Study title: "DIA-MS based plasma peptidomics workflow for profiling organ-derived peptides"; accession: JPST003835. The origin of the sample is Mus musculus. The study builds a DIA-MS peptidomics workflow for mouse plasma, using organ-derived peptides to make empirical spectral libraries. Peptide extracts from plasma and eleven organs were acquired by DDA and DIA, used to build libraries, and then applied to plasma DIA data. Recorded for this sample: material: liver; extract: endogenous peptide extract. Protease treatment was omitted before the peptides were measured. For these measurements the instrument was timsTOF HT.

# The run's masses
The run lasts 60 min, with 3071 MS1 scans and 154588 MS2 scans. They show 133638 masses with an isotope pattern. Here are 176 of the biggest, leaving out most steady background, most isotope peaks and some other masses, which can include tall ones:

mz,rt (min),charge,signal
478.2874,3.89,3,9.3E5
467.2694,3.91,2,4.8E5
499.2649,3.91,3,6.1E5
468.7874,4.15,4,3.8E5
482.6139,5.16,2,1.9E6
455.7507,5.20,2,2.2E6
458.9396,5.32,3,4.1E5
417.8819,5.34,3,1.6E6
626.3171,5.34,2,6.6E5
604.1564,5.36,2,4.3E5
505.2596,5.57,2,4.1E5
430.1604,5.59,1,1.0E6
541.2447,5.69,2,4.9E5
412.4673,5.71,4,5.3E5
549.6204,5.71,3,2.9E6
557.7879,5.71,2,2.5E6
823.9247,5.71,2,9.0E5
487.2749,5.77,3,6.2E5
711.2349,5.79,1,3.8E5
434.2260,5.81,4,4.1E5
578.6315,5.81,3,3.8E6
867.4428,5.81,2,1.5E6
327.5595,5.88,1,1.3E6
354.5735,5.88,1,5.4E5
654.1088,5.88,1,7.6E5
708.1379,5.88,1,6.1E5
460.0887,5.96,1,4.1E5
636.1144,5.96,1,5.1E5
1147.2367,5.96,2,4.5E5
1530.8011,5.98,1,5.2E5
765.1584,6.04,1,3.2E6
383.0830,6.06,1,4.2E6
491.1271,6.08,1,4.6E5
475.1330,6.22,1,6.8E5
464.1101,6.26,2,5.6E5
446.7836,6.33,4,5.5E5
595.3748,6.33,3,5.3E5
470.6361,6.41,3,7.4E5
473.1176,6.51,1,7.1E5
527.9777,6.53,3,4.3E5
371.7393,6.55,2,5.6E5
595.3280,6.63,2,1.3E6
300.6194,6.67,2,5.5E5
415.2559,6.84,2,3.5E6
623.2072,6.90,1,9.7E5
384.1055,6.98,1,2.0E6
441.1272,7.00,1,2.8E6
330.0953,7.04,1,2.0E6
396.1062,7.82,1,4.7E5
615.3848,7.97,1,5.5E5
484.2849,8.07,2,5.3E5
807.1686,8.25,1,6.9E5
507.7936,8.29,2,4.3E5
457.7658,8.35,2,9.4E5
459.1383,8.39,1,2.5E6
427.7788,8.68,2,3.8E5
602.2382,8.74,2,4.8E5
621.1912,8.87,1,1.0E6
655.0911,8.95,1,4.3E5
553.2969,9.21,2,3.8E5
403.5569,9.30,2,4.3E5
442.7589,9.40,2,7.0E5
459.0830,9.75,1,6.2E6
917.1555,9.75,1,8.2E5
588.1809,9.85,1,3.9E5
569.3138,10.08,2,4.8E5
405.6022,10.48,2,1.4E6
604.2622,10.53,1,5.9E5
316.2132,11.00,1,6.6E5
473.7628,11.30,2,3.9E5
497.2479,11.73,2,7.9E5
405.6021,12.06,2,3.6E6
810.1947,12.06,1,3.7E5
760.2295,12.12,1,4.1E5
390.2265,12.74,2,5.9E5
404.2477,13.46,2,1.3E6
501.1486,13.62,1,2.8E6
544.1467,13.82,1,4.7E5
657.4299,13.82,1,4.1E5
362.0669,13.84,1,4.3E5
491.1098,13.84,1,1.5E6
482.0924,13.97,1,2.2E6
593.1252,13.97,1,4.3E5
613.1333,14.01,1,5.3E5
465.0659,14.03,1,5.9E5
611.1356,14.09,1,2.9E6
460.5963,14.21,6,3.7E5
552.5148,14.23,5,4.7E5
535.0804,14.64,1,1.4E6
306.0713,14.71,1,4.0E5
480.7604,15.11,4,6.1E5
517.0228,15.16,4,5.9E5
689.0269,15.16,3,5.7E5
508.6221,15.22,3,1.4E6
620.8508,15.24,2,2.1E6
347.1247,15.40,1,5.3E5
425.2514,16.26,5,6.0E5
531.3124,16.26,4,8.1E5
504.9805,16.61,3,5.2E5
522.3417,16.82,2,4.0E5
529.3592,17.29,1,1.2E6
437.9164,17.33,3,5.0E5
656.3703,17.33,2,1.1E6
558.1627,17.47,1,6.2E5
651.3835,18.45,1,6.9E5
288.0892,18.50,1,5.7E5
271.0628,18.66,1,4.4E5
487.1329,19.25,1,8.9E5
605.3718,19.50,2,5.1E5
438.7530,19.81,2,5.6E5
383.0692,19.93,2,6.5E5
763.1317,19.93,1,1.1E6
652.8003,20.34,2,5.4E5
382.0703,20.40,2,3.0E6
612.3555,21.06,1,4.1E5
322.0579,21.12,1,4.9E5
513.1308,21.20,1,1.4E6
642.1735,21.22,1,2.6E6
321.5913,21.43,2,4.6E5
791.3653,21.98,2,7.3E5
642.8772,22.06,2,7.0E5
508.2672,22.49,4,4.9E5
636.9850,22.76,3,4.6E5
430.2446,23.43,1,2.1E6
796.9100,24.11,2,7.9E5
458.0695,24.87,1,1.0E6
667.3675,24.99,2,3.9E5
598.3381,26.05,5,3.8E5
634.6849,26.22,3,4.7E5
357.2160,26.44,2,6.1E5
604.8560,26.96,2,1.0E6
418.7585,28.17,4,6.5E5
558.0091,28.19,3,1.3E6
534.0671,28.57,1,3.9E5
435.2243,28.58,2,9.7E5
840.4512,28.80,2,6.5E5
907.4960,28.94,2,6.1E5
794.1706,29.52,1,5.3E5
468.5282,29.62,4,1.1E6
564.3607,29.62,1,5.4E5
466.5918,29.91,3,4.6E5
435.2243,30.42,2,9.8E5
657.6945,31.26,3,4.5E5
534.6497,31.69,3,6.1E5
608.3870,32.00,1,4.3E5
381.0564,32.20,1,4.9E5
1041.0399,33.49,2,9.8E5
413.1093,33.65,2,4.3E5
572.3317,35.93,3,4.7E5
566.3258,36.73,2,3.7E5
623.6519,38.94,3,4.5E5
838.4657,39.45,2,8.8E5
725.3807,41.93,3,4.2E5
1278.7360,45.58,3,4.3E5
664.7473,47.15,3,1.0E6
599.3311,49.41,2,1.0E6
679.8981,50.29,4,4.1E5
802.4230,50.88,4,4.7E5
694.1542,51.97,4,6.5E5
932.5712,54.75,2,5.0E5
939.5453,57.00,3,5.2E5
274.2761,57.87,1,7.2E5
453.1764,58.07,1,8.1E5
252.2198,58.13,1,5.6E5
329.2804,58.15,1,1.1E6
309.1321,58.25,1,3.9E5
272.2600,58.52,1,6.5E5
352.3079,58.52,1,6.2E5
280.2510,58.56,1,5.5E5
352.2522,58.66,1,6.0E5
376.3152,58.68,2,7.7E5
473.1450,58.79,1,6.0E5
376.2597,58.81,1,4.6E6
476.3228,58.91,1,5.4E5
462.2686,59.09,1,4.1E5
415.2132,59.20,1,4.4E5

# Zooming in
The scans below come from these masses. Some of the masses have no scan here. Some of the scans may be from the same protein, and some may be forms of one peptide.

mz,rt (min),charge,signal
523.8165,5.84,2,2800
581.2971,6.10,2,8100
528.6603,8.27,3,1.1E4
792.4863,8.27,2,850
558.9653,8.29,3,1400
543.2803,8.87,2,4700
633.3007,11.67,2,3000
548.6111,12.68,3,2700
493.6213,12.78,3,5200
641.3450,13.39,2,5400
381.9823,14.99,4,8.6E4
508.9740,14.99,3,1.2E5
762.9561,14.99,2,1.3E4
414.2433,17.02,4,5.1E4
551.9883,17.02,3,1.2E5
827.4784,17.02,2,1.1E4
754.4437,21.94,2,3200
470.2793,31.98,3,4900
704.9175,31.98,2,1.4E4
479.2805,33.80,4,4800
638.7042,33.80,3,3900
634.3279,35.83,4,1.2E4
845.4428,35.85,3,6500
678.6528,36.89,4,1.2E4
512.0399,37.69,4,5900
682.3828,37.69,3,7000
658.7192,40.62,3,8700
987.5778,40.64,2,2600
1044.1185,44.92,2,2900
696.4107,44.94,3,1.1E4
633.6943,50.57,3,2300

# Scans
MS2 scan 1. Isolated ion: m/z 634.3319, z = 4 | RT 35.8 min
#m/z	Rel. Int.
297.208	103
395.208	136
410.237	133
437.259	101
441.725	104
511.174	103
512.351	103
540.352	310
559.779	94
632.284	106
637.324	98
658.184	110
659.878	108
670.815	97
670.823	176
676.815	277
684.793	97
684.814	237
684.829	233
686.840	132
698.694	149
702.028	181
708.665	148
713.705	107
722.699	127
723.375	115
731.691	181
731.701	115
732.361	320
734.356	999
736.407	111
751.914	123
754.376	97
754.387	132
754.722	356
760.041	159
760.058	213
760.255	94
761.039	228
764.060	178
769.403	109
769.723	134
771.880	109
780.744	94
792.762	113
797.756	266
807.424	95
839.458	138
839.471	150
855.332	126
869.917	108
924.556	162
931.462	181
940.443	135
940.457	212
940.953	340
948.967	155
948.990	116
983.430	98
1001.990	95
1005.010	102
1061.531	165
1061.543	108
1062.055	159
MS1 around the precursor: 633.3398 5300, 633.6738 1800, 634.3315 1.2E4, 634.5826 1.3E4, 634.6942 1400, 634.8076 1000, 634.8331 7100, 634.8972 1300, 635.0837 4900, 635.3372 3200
Top candidate: ALRNYEYYASHVPESVKNALIP - high, 90%
Ion assignments:
b12++: 734.356
b16++ 13C: 940.953
b11++: 684.814
b16++: 940.457
b19+++: 731.691
b16-H2O++: 931.462
b18++: 1061.531
ASHV internal: 395.208
b20+++: 769.403
b4-H2O: 437.259

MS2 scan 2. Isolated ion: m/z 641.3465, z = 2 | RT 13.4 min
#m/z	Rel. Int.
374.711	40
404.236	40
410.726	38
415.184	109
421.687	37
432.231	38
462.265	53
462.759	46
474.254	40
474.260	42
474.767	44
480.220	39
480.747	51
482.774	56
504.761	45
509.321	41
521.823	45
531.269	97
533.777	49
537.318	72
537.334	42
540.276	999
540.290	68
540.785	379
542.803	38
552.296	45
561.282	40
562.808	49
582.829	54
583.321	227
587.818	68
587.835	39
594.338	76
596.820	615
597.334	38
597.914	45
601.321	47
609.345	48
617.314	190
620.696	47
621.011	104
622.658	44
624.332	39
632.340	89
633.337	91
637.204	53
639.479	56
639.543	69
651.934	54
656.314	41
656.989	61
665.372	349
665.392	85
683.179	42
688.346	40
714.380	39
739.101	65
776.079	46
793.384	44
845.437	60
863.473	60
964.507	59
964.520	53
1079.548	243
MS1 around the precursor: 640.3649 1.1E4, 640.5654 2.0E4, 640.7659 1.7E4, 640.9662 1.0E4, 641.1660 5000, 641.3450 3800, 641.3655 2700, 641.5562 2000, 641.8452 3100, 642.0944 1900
Top candidate: ASKHLGAPTTDLA - very high, 99%
Ion assignments:
b11++: 540.276
b12++: 596.820
b7: 665.372
b11: 1079.548
y6: 617.314
PTTD internal: 415.184
b11-H2O++: 531.269
parent-H2O++: 632.340
b6: 594.338
b5: 537.318
b12-H2O++: 587.818
b9: 863.473
b10: 964.520
a5: 509.321
y7: 688.346
b10-NH3++: 474.254

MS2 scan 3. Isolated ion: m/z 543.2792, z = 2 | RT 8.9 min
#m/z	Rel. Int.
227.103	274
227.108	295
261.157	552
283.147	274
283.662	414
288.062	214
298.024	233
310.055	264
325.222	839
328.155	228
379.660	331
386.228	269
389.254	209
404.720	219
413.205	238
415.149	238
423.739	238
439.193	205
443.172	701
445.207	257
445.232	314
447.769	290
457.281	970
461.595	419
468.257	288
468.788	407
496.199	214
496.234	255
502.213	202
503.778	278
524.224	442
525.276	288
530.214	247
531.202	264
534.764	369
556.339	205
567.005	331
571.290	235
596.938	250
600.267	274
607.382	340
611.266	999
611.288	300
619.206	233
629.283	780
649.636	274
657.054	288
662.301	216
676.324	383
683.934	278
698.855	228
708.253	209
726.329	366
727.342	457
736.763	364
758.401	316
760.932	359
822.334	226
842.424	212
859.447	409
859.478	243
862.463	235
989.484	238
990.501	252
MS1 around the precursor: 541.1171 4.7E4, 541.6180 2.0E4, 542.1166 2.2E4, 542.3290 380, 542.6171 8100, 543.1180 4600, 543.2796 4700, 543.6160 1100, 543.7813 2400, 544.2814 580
Top candidate: PETDSVPVKN - very high, 99%
Ion assignments:
b6-H2O: 611.266
y4: 457.281
PVK internal: 325.222
b6: 629.283
b4: 443.172
y2: 261.157
y8: 859.447
parent-NH3++: 534.764
b7: 726.329
y7: 758.401
b2: 227.103
b5: 530.214
b3: 328.155
y8-NH3: 842.424
y5: 556.339
a5: 502.213

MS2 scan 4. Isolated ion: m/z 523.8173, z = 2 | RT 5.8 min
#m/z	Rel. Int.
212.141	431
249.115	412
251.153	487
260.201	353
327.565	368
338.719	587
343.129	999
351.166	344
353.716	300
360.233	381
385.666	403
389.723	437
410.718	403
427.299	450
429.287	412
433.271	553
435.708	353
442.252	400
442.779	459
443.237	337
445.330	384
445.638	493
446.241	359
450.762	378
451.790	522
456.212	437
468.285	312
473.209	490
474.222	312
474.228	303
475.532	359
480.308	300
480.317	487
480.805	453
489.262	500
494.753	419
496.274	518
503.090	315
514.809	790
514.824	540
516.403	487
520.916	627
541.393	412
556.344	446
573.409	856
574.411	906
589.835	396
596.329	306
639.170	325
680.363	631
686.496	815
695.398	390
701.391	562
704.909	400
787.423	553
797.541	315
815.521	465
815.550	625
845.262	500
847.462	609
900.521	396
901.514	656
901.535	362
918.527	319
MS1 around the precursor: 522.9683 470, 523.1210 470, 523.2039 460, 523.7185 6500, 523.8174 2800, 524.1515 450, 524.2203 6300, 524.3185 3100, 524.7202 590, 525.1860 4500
Top candidate: SGSELGKKLK - very high, 99%
Ion assignments:
b4-H2O: 343.129
y5: 573.409
y6: 686.496
parent-H2O++: 514.809
b8: 787.423
y8++: 451.790
y8-H2O++: 442.779
b5-H2O: 456.212
b9-NH3++: 442.252
b9: 900.521
b9++: 450.762
y2: 260.201
b5: 474.222

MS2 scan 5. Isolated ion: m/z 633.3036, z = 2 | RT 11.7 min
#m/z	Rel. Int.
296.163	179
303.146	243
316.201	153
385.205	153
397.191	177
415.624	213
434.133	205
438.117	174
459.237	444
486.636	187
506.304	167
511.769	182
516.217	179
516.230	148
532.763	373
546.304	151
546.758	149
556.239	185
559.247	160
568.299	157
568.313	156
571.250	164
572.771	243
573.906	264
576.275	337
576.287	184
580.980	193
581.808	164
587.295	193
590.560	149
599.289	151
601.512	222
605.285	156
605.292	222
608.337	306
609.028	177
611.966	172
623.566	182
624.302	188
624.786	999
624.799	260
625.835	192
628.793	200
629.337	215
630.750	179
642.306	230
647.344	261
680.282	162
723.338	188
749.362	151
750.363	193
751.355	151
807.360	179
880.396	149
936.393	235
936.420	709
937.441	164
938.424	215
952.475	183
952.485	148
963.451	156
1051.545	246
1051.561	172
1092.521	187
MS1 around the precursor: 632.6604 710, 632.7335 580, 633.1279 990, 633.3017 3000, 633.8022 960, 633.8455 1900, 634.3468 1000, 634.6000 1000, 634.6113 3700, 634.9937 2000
Top candidate: NSKGEYQGVFH - very high, 99%
Ion assignments:
parent-NH3++: 624.786
y8: 936.420
y4: 459.237
y9++: 532.763
y10++: 576.275
parent-H2O++ 13C: 624.799
y2: 303.146
y5: 587.295
y6: 750.363
parent-H2O++: 624.302
b10-H2O: 1092.521
b7: 807.360
b9: 963.451
b10-H2O++: 546.758

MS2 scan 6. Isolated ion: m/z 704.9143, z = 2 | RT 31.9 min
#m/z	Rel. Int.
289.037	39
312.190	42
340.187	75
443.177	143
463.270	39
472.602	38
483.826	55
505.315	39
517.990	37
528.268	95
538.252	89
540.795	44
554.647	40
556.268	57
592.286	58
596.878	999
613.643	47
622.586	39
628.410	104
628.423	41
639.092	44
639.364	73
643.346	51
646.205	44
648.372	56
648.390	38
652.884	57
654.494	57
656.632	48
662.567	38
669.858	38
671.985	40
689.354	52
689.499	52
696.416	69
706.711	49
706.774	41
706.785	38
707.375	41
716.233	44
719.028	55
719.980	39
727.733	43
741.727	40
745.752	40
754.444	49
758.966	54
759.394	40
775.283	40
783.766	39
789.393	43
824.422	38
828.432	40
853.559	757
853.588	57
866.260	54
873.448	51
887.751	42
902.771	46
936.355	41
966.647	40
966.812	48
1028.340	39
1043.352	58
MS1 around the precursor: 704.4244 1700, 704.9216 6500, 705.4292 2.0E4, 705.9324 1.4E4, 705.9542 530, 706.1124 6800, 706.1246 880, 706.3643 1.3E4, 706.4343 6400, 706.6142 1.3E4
Top candidate: SEPEIPKGIRAVL - high, 90%
Ion assignments:
y11++: 596.878
y8: 853.559
b4: 443.177
y6: 628.410
a5: 528.268
b5-H2O: 538.252
PEI internal: 340.187
b12++: 639.364
y12-NH3++: 652.884
b5: 556.268
y9++: 483.826
y9: 966.647

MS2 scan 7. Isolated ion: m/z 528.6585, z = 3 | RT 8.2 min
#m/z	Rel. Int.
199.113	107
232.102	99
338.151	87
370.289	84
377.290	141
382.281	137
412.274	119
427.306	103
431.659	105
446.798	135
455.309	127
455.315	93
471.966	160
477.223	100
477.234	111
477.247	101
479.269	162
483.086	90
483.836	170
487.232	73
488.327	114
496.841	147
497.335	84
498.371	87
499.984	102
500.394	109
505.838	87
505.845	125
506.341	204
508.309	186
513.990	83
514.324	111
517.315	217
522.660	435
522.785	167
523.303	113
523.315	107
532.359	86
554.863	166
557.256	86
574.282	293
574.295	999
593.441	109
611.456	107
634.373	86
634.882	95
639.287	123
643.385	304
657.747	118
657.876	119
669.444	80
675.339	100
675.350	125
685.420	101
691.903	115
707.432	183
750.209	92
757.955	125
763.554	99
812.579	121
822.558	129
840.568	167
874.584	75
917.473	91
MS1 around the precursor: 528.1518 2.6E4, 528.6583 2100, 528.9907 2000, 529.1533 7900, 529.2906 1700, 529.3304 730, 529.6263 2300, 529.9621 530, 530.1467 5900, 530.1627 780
Top candidate: AVKKIKLQTPASGRS - very high, 99%
Ion assignments:
y6: 574.295
parent-H2O+++: 522.660
y12++: 643.385
y13++: 707.432
y10++: 522.785
b9-H2O++: 496.841
b7-H2O++: 382.281
b8-NH3++: 446.798
b4: 427.306
y5: 477.247
y7: 675.339
b7-H2O: 763.554
y12-NH3++: 634.882
b8++: 455.315
b9++: 505.838
y12-H2O++: 634.373
b9-NH3++: 497.335

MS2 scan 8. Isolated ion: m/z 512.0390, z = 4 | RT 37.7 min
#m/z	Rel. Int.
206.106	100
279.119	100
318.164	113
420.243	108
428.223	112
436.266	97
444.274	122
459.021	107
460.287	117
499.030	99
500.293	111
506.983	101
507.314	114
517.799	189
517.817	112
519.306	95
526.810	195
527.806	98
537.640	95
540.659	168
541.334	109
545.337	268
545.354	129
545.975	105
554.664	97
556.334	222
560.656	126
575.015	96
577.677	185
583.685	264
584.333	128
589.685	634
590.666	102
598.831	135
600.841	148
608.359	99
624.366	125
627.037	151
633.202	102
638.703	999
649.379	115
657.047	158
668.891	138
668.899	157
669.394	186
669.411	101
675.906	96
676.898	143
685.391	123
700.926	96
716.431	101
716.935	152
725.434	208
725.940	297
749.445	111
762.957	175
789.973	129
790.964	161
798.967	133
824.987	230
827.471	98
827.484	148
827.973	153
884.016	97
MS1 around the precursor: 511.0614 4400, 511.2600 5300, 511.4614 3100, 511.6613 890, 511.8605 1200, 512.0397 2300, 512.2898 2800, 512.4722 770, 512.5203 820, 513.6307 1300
Top candidate: MFLEQLRKHFGIKVPTT - high, 90%
Ion assignments:
y16+++: 638.703
y15+++: 589.685
y5: 545.337
y13++: 762.957
y14++ 13C: 827.973
y3: 318.164
y9++: 500.293
b2: 279.119
y14++: 827.471
y15++: 884.016

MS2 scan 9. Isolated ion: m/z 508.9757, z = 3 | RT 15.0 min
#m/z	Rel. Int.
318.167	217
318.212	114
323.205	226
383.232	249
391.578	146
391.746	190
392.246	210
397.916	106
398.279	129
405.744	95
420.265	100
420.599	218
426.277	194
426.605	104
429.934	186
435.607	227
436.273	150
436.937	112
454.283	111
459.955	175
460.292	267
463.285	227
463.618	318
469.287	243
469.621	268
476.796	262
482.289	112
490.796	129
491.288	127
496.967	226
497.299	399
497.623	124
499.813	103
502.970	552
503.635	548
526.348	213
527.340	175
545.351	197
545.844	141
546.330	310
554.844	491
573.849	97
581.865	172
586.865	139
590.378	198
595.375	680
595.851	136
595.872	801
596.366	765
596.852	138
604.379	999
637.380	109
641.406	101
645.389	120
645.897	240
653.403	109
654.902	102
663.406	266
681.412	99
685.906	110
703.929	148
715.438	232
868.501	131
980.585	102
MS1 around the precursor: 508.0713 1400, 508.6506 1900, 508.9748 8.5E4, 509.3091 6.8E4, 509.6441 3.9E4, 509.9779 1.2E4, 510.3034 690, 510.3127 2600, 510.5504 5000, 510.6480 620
Top candidate: QLRKHFGIKVPTT - very high, 99%
Ion assignments:
b10++: 604.379
b10-NH3++: 595.872
b10-H2O++: 595.375
parent-H2O+++: 502.970
b9++: 554.844
b9-NH3++: 546.330
b5: 663.406
y7: 715.438
b5-H2O++: 323.205
y3: 318.167
b4: 526.348
KVPT internal: 426.277
b9-H2O++: 545.844
GIKV internal: 398.279
b8++: 490.796
y9-H2O++: 491.288
b5-H2O: 645.389
b8-NH3++: 482.289
b8: 980.585
b6++: 405.744

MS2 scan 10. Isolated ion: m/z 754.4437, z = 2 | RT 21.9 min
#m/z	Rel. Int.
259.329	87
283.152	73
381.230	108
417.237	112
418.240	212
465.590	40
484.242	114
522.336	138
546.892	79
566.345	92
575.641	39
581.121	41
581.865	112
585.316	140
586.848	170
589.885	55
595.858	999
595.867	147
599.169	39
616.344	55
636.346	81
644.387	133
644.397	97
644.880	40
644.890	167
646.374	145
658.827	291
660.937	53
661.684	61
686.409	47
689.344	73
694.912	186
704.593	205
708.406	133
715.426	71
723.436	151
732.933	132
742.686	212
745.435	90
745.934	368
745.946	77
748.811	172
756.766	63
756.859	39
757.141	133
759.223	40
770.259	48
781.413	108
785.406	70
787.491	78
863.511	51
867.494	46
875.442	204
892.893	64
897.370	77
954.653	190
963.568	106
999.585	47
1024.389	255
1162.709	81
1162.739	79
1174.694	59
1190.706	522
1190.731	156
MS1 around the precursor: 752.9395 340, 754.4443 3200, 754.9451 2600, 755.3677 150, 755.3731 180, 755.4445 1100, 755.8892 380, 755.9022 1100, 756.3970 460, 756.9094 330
Relative to scan 9, this peptide measures about 17.03 Da lighter. The peaks in common include that scan's y7. Shifted by that mass, divided by the ion's charge: scan 9's b5 to 646.374, b8 to 963.568, b10++ to 595.858.
Top candidate: (pyro)-QLRKHFGIKVPTT - very high, 99%
Ion assignments:
b10++: 595.858
b10: 1190.706
parent-NH3++: 745.934
b12++: 694.912
b10-H2O++: 586.848
b11++ 13C: 644.890
b5: 646.374
b11++: 644.387
y4: 417.237
b3: 381.230
b8: 963.568
parent-H2O++: 745.435
y7: 715.426
b12-NH3++: 686.409

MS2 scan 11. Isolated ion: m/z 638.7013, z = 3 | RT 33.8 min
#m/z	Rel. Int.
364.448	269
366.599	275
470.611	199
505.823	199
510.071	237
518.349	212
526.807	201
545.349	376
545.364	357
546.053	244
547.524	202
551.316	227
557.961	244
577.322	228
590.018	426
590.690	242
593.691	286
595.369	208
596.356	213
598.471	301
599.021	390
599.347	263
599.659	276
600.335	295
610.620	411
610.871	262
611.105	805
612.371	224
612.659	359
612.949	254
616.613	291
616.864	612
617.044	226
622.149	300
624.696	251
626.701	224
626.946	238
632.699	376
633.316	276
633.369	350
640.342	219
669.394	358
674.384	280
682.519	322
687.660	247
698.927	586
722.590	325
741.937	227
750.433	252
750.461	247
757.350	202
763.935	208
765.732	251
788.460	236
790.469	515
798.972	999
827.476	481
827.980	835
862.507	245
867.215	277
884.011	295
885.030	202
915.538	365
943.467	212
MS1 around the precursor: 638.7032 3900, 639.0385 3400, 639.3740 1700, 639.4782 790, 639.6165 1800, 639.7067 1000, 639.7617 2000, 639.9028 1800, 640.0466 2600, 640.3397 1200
Relative to scan 9, this peptide measures about 389.18 Da heavier. Moved by the same mass, divided by the ion's charge: that scan's b4 to 915.538 (b7 here), b6++ to 600.335 (b9++ here), b10++ to 798.972 (b13++ here).
Top candidate: FLEQLRKHFGIKVPTT - high, 90%
Ion assignments:
b13++: 798.972
y14++ 13C: 827.980
y12++: 698.927
b13-NH3++: 790.469
y14++: 827.476
parent-H2O+++: 632.699
b7: 915.538
y11-H2O++: 633.369
b9++: 600.335
y15++: 884.011
y8: 862.507
b8++: 526.807

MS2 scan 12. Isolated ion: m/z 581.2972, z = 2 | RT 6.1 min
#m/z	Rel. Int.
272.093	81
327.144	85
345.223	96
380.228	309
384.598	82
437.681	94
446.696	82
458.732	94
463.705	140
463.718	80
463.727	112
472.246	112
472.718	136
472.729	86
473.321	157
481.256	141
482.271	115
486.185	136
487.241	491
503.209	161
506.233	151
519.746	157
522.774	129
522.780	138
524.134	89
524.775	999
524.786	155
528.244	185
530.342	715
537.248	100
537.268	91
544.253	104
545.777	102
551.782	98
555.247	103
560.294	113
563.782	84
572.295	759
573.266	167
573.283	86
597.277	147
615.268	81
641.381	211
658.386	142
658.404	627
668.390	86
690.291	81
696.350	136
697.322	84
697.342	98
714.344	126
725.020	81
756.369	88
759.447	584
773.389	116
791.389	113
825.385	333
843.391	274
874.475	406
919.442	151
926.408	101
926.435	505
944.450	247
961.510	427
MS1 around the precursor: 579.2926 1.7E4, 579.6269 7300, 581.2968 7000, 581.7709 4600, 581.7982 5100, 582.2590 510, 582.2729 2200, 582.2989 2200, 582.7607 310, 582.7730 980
Top candidate: (ac)-ASSDTQGKRVA - very high, 99%
Ion assignments:
y10++: 524.775
parent-H2O++: 572.295
y5: 530.342
y6: 658.404
y7: 759.447
b9++: 487.241
y9: 961.510
y8: 874.475
y7++: 380.228
y6-NH3: 641.381
y4: 473.321
y9++: 481.256
b5-H2O: 486.185
y9-H2O++: 472.246
y3: 345.223

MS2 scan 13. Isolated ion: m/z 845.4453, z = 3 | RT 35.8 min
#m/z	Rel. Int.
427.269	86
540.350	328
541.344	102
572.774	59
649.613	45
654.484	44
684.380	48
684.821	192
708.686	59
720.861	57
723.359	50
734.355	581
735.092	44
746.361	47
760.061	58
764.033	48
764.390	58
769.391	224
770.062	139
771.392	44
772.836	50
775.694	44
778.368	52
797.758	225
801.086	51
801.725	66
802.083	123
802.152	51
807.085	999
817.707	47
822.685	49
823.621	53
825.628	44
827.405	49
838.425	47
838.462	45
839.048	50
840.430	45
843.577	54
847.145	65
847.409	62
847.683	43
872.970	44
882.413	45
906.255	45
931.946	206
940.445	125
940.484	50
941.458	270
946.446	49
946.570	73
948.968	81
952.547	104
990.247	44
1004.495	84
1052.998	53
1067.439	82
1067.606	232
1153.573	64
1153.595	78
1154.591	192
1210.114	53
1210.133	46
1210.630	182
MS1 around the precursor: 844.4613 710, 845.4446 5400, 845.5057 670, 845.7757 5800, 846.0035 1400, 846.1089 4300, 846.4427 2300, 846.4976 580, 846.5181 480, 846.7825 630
The same neutral mass as scan 1, at another charge and at about the same time. Shared peaks include scan 1's b11++, b12++ and b16++.
Top candidate: ALRNYEYYASHVPESVKNALIP - high, 90%
Ion assignments:
b12++: 734.355
y10: 1067.606
b16-NH3++: 931.946
b11++: 684.821
b16++: 940.445
y9-H2O: 952.547
KNAL internal: 427.269
b17++: 1004.495
b20++: 1153.573
b14++: 847.409
b9++: 572.774
b18-NH3++: 1052.998
b21++: 1210.133
b15-NH3++: 882.413

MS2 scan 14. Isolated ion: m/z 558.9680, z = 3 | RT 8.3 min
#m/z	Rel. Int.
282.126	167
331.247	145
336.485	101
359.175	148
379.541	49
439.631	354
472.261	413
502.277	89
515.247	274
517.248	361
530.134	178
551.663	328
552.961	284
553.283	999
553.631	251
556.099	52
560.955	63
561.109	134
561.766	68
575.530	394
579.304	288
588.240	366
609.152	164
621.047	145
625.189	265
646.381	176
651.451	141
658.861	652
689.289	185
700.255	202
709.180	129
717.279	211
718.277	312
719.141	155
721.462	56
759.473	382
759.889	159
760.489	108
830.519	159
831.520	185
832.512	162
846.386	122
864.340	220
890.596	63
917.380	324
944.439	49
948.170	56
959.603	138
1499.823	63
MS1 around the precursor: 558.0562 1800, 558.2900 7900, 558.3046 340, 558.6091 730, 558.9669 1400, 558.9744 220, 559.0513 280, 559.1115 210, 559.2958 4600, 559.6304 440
Top candidate: RSDDNEKALKTRLE - very high, 99%
Ion assignments:
parent-NH3+++: 553.283
y11++: 658.861
y6: 759.473
b5: 588.240
b10++: 579.304
parent-H2O+++: 552.961
b9++: 515.247
b6: 717.279
b6-NH3: 700.255
y5: 646.381
y13++: 759.889
y7: 830.519

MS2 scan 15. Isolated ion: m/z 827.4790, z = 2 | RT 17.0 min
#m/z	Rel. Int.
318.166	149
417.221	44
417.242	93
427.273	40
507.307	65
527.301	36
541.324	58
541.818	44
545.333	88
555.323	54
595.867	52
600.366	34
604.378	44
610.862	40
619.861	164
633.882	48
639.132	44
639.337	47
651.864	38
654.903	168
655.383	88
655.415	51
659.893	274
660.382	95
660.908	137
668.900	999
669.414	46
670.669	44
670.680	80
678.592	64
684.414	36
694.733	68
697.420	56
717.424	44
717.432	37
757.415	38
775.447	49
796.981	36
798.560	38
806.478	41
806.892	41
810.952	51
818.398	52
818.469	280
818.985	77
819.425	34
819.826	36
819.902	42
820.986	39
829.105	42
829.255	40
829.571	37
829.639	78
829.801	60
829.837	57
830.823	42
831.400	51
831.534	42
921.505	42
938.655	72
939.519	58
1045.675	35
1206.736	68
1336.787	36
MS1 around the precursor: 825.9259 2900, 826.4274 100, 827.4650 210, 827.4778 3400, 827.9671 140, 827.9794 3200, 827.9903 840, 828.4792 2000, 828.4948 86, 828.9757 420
Relative to scan 9, this peptide measures about 129.04 Da heavier. The peaks in common include that scan's y3. Shifted by that mass, divided by the ion's charge: that scan's b4 to 655.383 (b5 here), b8++ to 555.323 (b9++ here), b10++ to 668.900 (b11++ here).
Top candidate: EQLRKHFGIKVPTT - very high, 99%
Ion assignments:
b11++: 668.900
parent-H2O++: 818.469
b11-H2O++: 659.893
y3: 318.166
b11-NH3++: 660.382
y4: 417.242
y5: 545.333
b5: 655.383
b7: 939.519
y7-H2O: 697.420
b9++: 555.323
y11-NH3++: 633.882
b12++: 717.424
b7-H2O: 921.505
b10-NH3++: 610.862
b4: 527.301
b11: 1336.787

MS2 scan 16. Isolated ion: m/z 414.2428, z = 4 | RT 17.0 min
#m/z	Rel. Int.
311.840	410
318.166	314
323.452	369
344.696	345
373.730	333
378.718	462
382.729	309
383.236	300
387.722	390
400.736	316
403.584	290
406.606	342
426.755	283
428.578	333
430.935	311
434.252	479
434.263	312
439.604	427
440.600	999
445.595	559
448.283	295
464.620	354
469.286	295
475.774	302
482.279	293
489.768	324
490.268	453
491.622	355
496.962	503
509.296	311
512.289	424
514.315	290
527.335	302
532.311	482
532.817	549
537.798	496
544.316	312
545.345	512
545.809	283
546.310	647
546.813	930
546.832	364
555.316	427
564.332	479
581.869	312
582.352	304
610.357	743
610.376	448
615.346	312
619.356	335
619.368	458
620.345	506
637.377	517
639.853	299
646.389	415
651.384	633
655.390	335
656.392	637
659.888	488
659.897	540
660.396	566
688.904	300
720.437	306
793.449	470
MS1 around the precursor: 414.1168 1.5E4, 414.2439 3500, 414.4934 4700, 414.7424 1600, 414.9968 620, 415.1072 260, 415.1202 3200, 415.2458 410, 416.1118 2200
Same neutral mass as scan 15, at another charge and at about the same time. Recurring here: scan 15's b5, b9++ and y3.
Top candidate: EQLRKHFGIKVPTT - high, 90%
Ion assignments:
b10-H2O++: 610.357
b9-H2O++: 546.310
b5-H2O: 637.377
b11-H2O++: 659.888
y10++: 564.332
b8-NH3++: 490.268
b9++: 555.316
b6-H2O++: 387.722
b10++: 619.356
b5: 655.390
b8-H2O++: 489.768
y3: 318.166

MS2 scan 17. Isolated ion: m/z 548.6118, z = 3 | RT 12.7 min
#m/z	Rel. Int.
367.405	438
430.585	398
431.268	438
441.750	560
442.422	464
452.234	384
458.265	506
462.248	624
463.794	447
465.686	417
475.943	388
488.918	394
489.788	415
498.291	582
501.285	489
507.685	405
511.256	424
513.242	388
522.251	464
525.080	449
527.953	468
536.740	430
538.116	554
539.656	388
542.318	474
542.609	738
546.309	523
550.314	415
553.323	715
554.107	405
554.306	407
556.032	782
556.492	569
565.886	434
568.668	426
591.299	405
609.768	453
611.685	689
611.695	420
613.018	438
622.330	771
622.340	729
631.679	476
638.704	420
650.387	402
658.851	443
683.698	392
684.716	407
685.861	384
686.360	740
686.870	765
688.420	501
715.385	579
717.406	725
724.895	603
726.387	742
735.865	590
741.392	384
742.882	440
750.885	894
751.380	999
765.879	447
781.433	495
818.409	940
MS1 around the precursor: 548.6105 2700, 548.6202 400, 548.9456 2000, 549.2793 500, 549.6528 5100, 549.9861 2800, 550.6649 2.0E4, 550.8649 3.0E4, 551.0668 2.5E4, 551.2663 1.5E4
Top candidate: (ac)-TEQM(ox)TLRGTLKGHN - high, 90%
Ion assignments:
y13++ 13C: 751.380
y13++: 750.885
y11++: 622.330
y7: 726.387
y12++: 686.360
parent-H2O+++: 542.609
y9++: 498.291
y8++: 441.750

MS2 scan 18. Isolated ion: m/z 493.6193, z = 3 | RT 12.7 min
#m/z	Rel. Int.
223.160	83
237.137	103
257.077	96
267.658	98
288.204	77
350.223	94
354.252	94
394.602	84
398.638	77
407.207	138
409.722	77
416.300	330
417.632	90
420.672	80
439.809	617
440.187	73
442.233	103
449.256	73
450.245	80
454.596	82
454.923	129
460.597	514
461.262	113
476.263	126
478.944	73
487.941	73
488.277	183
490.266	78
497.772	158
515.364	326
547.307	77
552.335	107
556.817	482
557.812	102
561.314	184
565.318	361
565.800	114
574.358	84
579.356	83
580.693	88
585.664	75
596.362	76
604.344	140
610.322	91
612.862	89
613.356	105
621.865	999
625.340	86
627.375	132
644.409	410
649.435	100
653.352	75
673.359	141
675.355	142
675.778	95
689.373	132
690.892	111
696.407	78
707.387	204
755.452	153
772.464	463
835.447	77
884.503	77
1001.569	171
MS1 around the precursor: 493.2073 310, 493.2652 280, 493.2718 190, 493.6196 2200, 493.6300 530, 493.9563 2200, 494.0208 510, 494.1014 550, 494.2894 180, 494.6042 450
Top candidate: VHLQTQQEVKLR - very high, 99%
Ion assignments:
y10++: 621.865
y11+++: 460.597
y9-NH3++: 556.817
y6: 772.464
y5: 644.409
y9++: 565.318
y3: 416.300
y4: 515.364
b6: 707.387
b5-H2O: 561.314
y8: 1001.569
y6-NH3: 755.452
y5-NH3: 627.375
b6-H2O: 689.373
y10-NH3++: 613.356
b2: 237.137
b3: 350.223
y10-H2O++: 612.862
y2: 288.204
b7: 835.447
parent-NH3+++: 487.941

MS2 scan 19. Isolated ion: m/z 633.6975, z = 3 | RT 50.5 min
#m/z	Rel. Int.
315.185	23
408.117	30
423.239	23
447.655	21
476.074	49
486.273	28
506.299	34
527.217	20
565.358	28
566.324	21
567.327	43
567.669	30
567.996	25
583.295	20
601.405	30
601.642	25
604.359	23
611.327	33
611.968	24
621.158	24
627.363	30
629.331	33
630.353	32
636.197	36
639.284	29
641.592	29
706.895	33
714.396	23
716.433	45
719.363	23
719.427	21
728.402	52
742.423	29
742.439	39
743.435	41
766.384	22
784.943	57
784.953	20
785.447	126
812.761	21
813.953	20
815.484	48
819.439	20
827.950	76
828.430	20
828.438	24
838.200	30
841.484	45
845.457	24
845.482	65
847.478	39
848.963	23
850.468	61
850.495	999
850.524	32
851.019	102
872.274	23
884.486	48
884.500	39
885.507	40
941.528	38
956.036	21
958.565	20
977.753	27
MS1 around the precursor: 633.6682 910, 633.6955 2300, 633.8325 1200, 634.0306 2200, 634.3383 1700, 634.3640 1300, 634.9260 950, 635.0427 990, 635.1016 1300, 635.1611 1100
Top candidate: AQPFRLDLLEDRSLLL - very high, 99%
Ion assignments:
y14++: 850.495
b14++: 827.950
y7: 845.482
b15++: 884.486
y14-H2O++: 841.484
y6: 716.433
b8: 941.528
y5: 601.405
PFRLDL internal: 742.423
b7: 828.438
y7++: 423.239
y12-H2O++: 719.427
b5-NH3: 583.295
b14-NH3++: 819.439
y8: 958.565

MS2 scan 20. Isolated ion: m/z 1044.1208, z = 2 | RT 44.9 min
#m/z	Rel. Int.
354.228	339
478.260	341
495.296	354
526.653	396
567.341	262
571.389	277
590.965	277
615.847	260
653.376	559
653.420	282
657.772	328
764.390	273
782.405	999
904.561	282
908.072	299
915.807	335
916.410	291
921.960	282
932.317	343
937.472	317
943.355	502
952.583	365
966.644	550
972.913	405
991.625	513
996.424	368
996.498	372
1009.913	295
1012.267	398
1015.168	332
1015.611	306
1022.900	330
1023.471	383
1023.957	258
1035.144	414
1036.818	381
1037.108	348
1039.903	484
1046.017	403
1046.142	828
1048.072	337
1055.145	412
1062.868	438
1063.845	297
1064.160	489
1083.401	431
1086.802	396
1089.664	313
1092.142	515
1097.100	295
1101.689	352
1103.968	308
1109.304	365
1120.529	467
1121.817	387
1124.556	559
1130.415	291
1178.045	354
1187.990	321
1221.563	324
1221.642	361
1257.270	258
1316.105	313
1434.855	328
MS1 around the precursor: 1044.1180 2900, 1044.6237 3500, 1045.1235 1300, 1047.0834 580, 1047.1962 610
Top candidate: APNVLASEPEIPKGIRAVLL - high, 90%
Ion assignments:
b8: 782.405
y9: 966.644
b5: 495.296
b5-NH3: 478.260
y13: 1434.855
y12++: 653.420
y5: 571.389
b8-H2O: 764.390

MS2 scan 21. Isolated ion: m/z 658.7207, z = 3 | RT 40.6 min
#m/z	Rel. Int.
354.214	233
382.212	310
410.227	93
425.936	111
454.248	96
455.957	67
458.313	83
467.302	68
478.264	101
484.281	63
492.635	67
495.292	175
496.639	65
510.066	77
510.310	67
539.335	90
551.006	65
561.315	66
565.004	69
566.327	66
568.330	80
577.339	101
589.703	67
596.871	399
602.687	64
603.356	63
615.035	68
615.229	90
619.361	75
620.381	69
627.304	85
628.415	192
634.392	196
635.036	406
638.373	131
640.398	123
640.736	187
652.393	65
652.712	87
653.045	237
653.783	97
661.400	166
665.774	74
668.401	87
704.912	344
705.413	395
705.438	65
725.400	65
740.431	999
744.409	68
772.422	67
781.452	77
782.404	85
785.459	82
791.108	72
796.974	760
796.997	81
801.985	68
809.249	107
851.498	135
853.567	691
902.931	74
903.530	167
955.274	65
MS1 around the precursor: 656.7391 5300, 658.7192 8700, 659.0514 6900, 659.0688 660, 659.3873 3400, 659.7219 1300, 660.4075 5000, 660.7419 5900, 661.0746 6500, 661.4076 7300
Against scan 20, this peptide measures about 113.09 Da lighter. The peaks in common include scan 20's b5 and b8. Moved by the same mass, divided by the ion's charge: scan 20's y5 to 458.313 (y4 here), y9 to 853.567 (y8 here), y12++ to 596.871 (y11++ here).
Top candidate: APNVLASEPEIPKGIRAVL - very high, 99%
Ion assignments:
y14++: 740.431
y15++: 796.974
y8: 853.567
y18+++: 635.036
y11++: 596.871
y13++ 13C: 705.413
y13++: 704.912
b4: 382.212
parent-NH3+++: 653.045
a4: 354.214
y6: 628.415
b5: 495.292
y17++: 903.530
y12++: 661.400
b5-NH3: 478.264
y10-H2O++: 539.335
parent-H2O+++: 652.712
b8: 782.404
y4: 458.313
b6: 566.327
y12-H2O++: 652.393
y17+++: 602.687

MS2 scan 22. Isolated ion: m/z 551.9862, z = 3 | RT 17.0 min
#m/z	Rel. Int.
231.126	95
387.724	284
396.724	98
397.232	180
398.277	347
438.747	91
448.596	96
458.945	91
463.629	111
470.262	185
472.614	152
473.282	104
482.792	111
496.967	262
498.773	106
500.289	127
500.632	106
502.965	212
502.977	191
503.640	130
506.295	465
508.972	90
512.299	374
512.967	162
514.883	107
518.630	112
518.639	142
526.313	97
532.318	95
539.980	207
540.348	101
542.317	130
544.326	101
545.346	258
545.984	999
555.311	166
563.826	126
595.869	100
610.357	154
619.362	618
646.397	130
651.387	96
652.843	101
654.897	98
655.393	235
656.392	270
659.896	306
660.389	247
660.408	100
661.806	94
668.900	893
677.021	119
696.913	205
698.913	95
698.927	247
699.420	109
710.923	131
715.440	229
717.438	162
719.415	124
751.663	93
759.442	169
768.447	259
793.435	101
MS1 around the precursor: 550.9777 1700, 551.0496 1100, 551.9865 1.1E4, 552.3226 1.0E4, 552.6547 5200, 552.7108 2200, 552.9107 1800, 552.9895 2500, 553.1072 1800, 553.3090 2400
Same neutral mass as scan 16, in a different charge state and at about the same time. The peaks in common include scan 16's b5, b9++ and b10++.
Top candidate: EQLRKHFGIKVPTT - very high, 99%
Ion assignments:
parent-H2O+++: 545.984
b11++: 668.900
b10++: 619.362
GIKV internal: 398.277
b11-H2O++: 659.896
b6-H2O++: 387.724
b11-NH3++: 660.389
y12++: 698.927
b5: 655.393
y7: 715.440
b7++: 470.262
b13-NH3++: 759.442
b9++: 555.311
b10-H2O++: 610.357
y9++: 500.289
b8++: 498.773
b6++: 396.724
y13+++: 508.972

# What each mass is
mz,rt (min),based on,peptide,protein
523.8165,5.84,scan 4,SGSELGKKLK,Ak2
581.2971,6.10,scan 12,(ac)-ASSDTQGKRVA,Kmo
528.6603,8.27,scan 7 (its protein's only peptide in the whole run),AVKKIKLQTPASGRS,Prxl2a (rests on one peptide)
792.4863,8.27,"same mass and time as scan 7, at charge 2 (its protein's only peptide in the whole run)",AVKKIKLQTPASGRS,Prxl2a (rests on one peptide)
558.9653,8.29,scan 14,RSDDNEKALKTRLE,Ak2
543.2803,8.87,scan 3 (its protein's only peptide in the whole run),PETDSVPVKN,Iars2 (rests on one peptide)
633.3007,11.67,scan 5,NSKGEYQGVFH,Slc25a10
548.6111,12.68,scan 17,(ac)-TEQM(ox)TLRGTLKGHN,Rack1
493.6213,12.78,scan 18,VHLQTQQEVKLR,Slc25a10
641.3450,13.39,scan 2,ASKHLGAPTTDLA,Sipa1
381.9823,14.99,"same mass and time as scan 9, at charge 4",QLRKHFGIKVPTT,Slc25a10
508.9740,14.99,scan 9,QLRKHFGIKVPTT,Slc25a10
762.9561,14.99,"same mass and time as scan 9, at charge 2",QLRKHFGIKVPTT,Slc25a10
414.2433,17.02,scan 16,EQLRKHFGIKVPTT,Slc25a10
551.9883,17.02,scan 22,EQLRKHFGIKVPTT,Slc25a10
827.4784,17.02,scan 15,EQLRKHFGIKVPTT,Slc25a10
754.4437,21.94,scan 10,(pyro)-QLRKHFGIKVPTT,Slc25a10
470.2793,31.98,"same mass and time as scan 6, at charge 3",SEPEIPKGIRAVL,Ak2
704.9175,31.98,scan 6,SEPEIPKGIRAVL,Ak2
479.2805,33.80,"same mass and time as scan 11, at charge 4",FLEQLRKHFGIKVPTT,Slc25a10
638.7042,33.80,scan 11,FLEQLRKHFGIKVPTT,Slc25a10
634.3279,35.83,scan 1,ALRNYEYYASHVPESVKNALIP,Bpnt1
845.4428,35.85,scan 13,ALRNYEYYASHVPESVKNALIP,Bpnt1
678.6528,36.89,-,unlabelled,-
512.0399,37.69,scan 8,MFLEQLRKHFGIKVPTT,Slc25a10
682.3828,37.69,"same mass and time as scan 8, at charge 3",MFLEQLRKHFGIKVPTT,Slc25a10
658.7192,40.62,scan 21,APNVLASEPEIPKGIRAVL,Ak2
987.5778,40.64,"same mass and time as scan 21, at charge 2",APNVLASEPEIPKGIRAVL,Ak2
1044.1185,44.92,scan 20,APNVLASEPEIPKGIRAVLL,Ak2
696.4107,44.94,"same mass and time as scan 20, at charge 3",APNVLASEPEIPKGIRAVLL,Ak2
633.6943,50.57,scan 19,AQPFRLDLLEDRSLLL,Ganab

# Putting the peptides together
- Scans 4, 6, 14, 20 and 21: 5 peptides of Adenylate kinase 2, mitochondrial (Ak2, Q9WTP6). These scans cover residues 2-21, 56-65 and 175-188 of its 239 residues.
- Scans 5, 8, 9, 10, 11, 15, 16, 18 and 22: 6 peptides of Mitochondrial dicarboxylate carrier (Slc25a10, Q9QZD8). These scans cover residues 31-42, 228-238 and 271-287 of its 287 residues.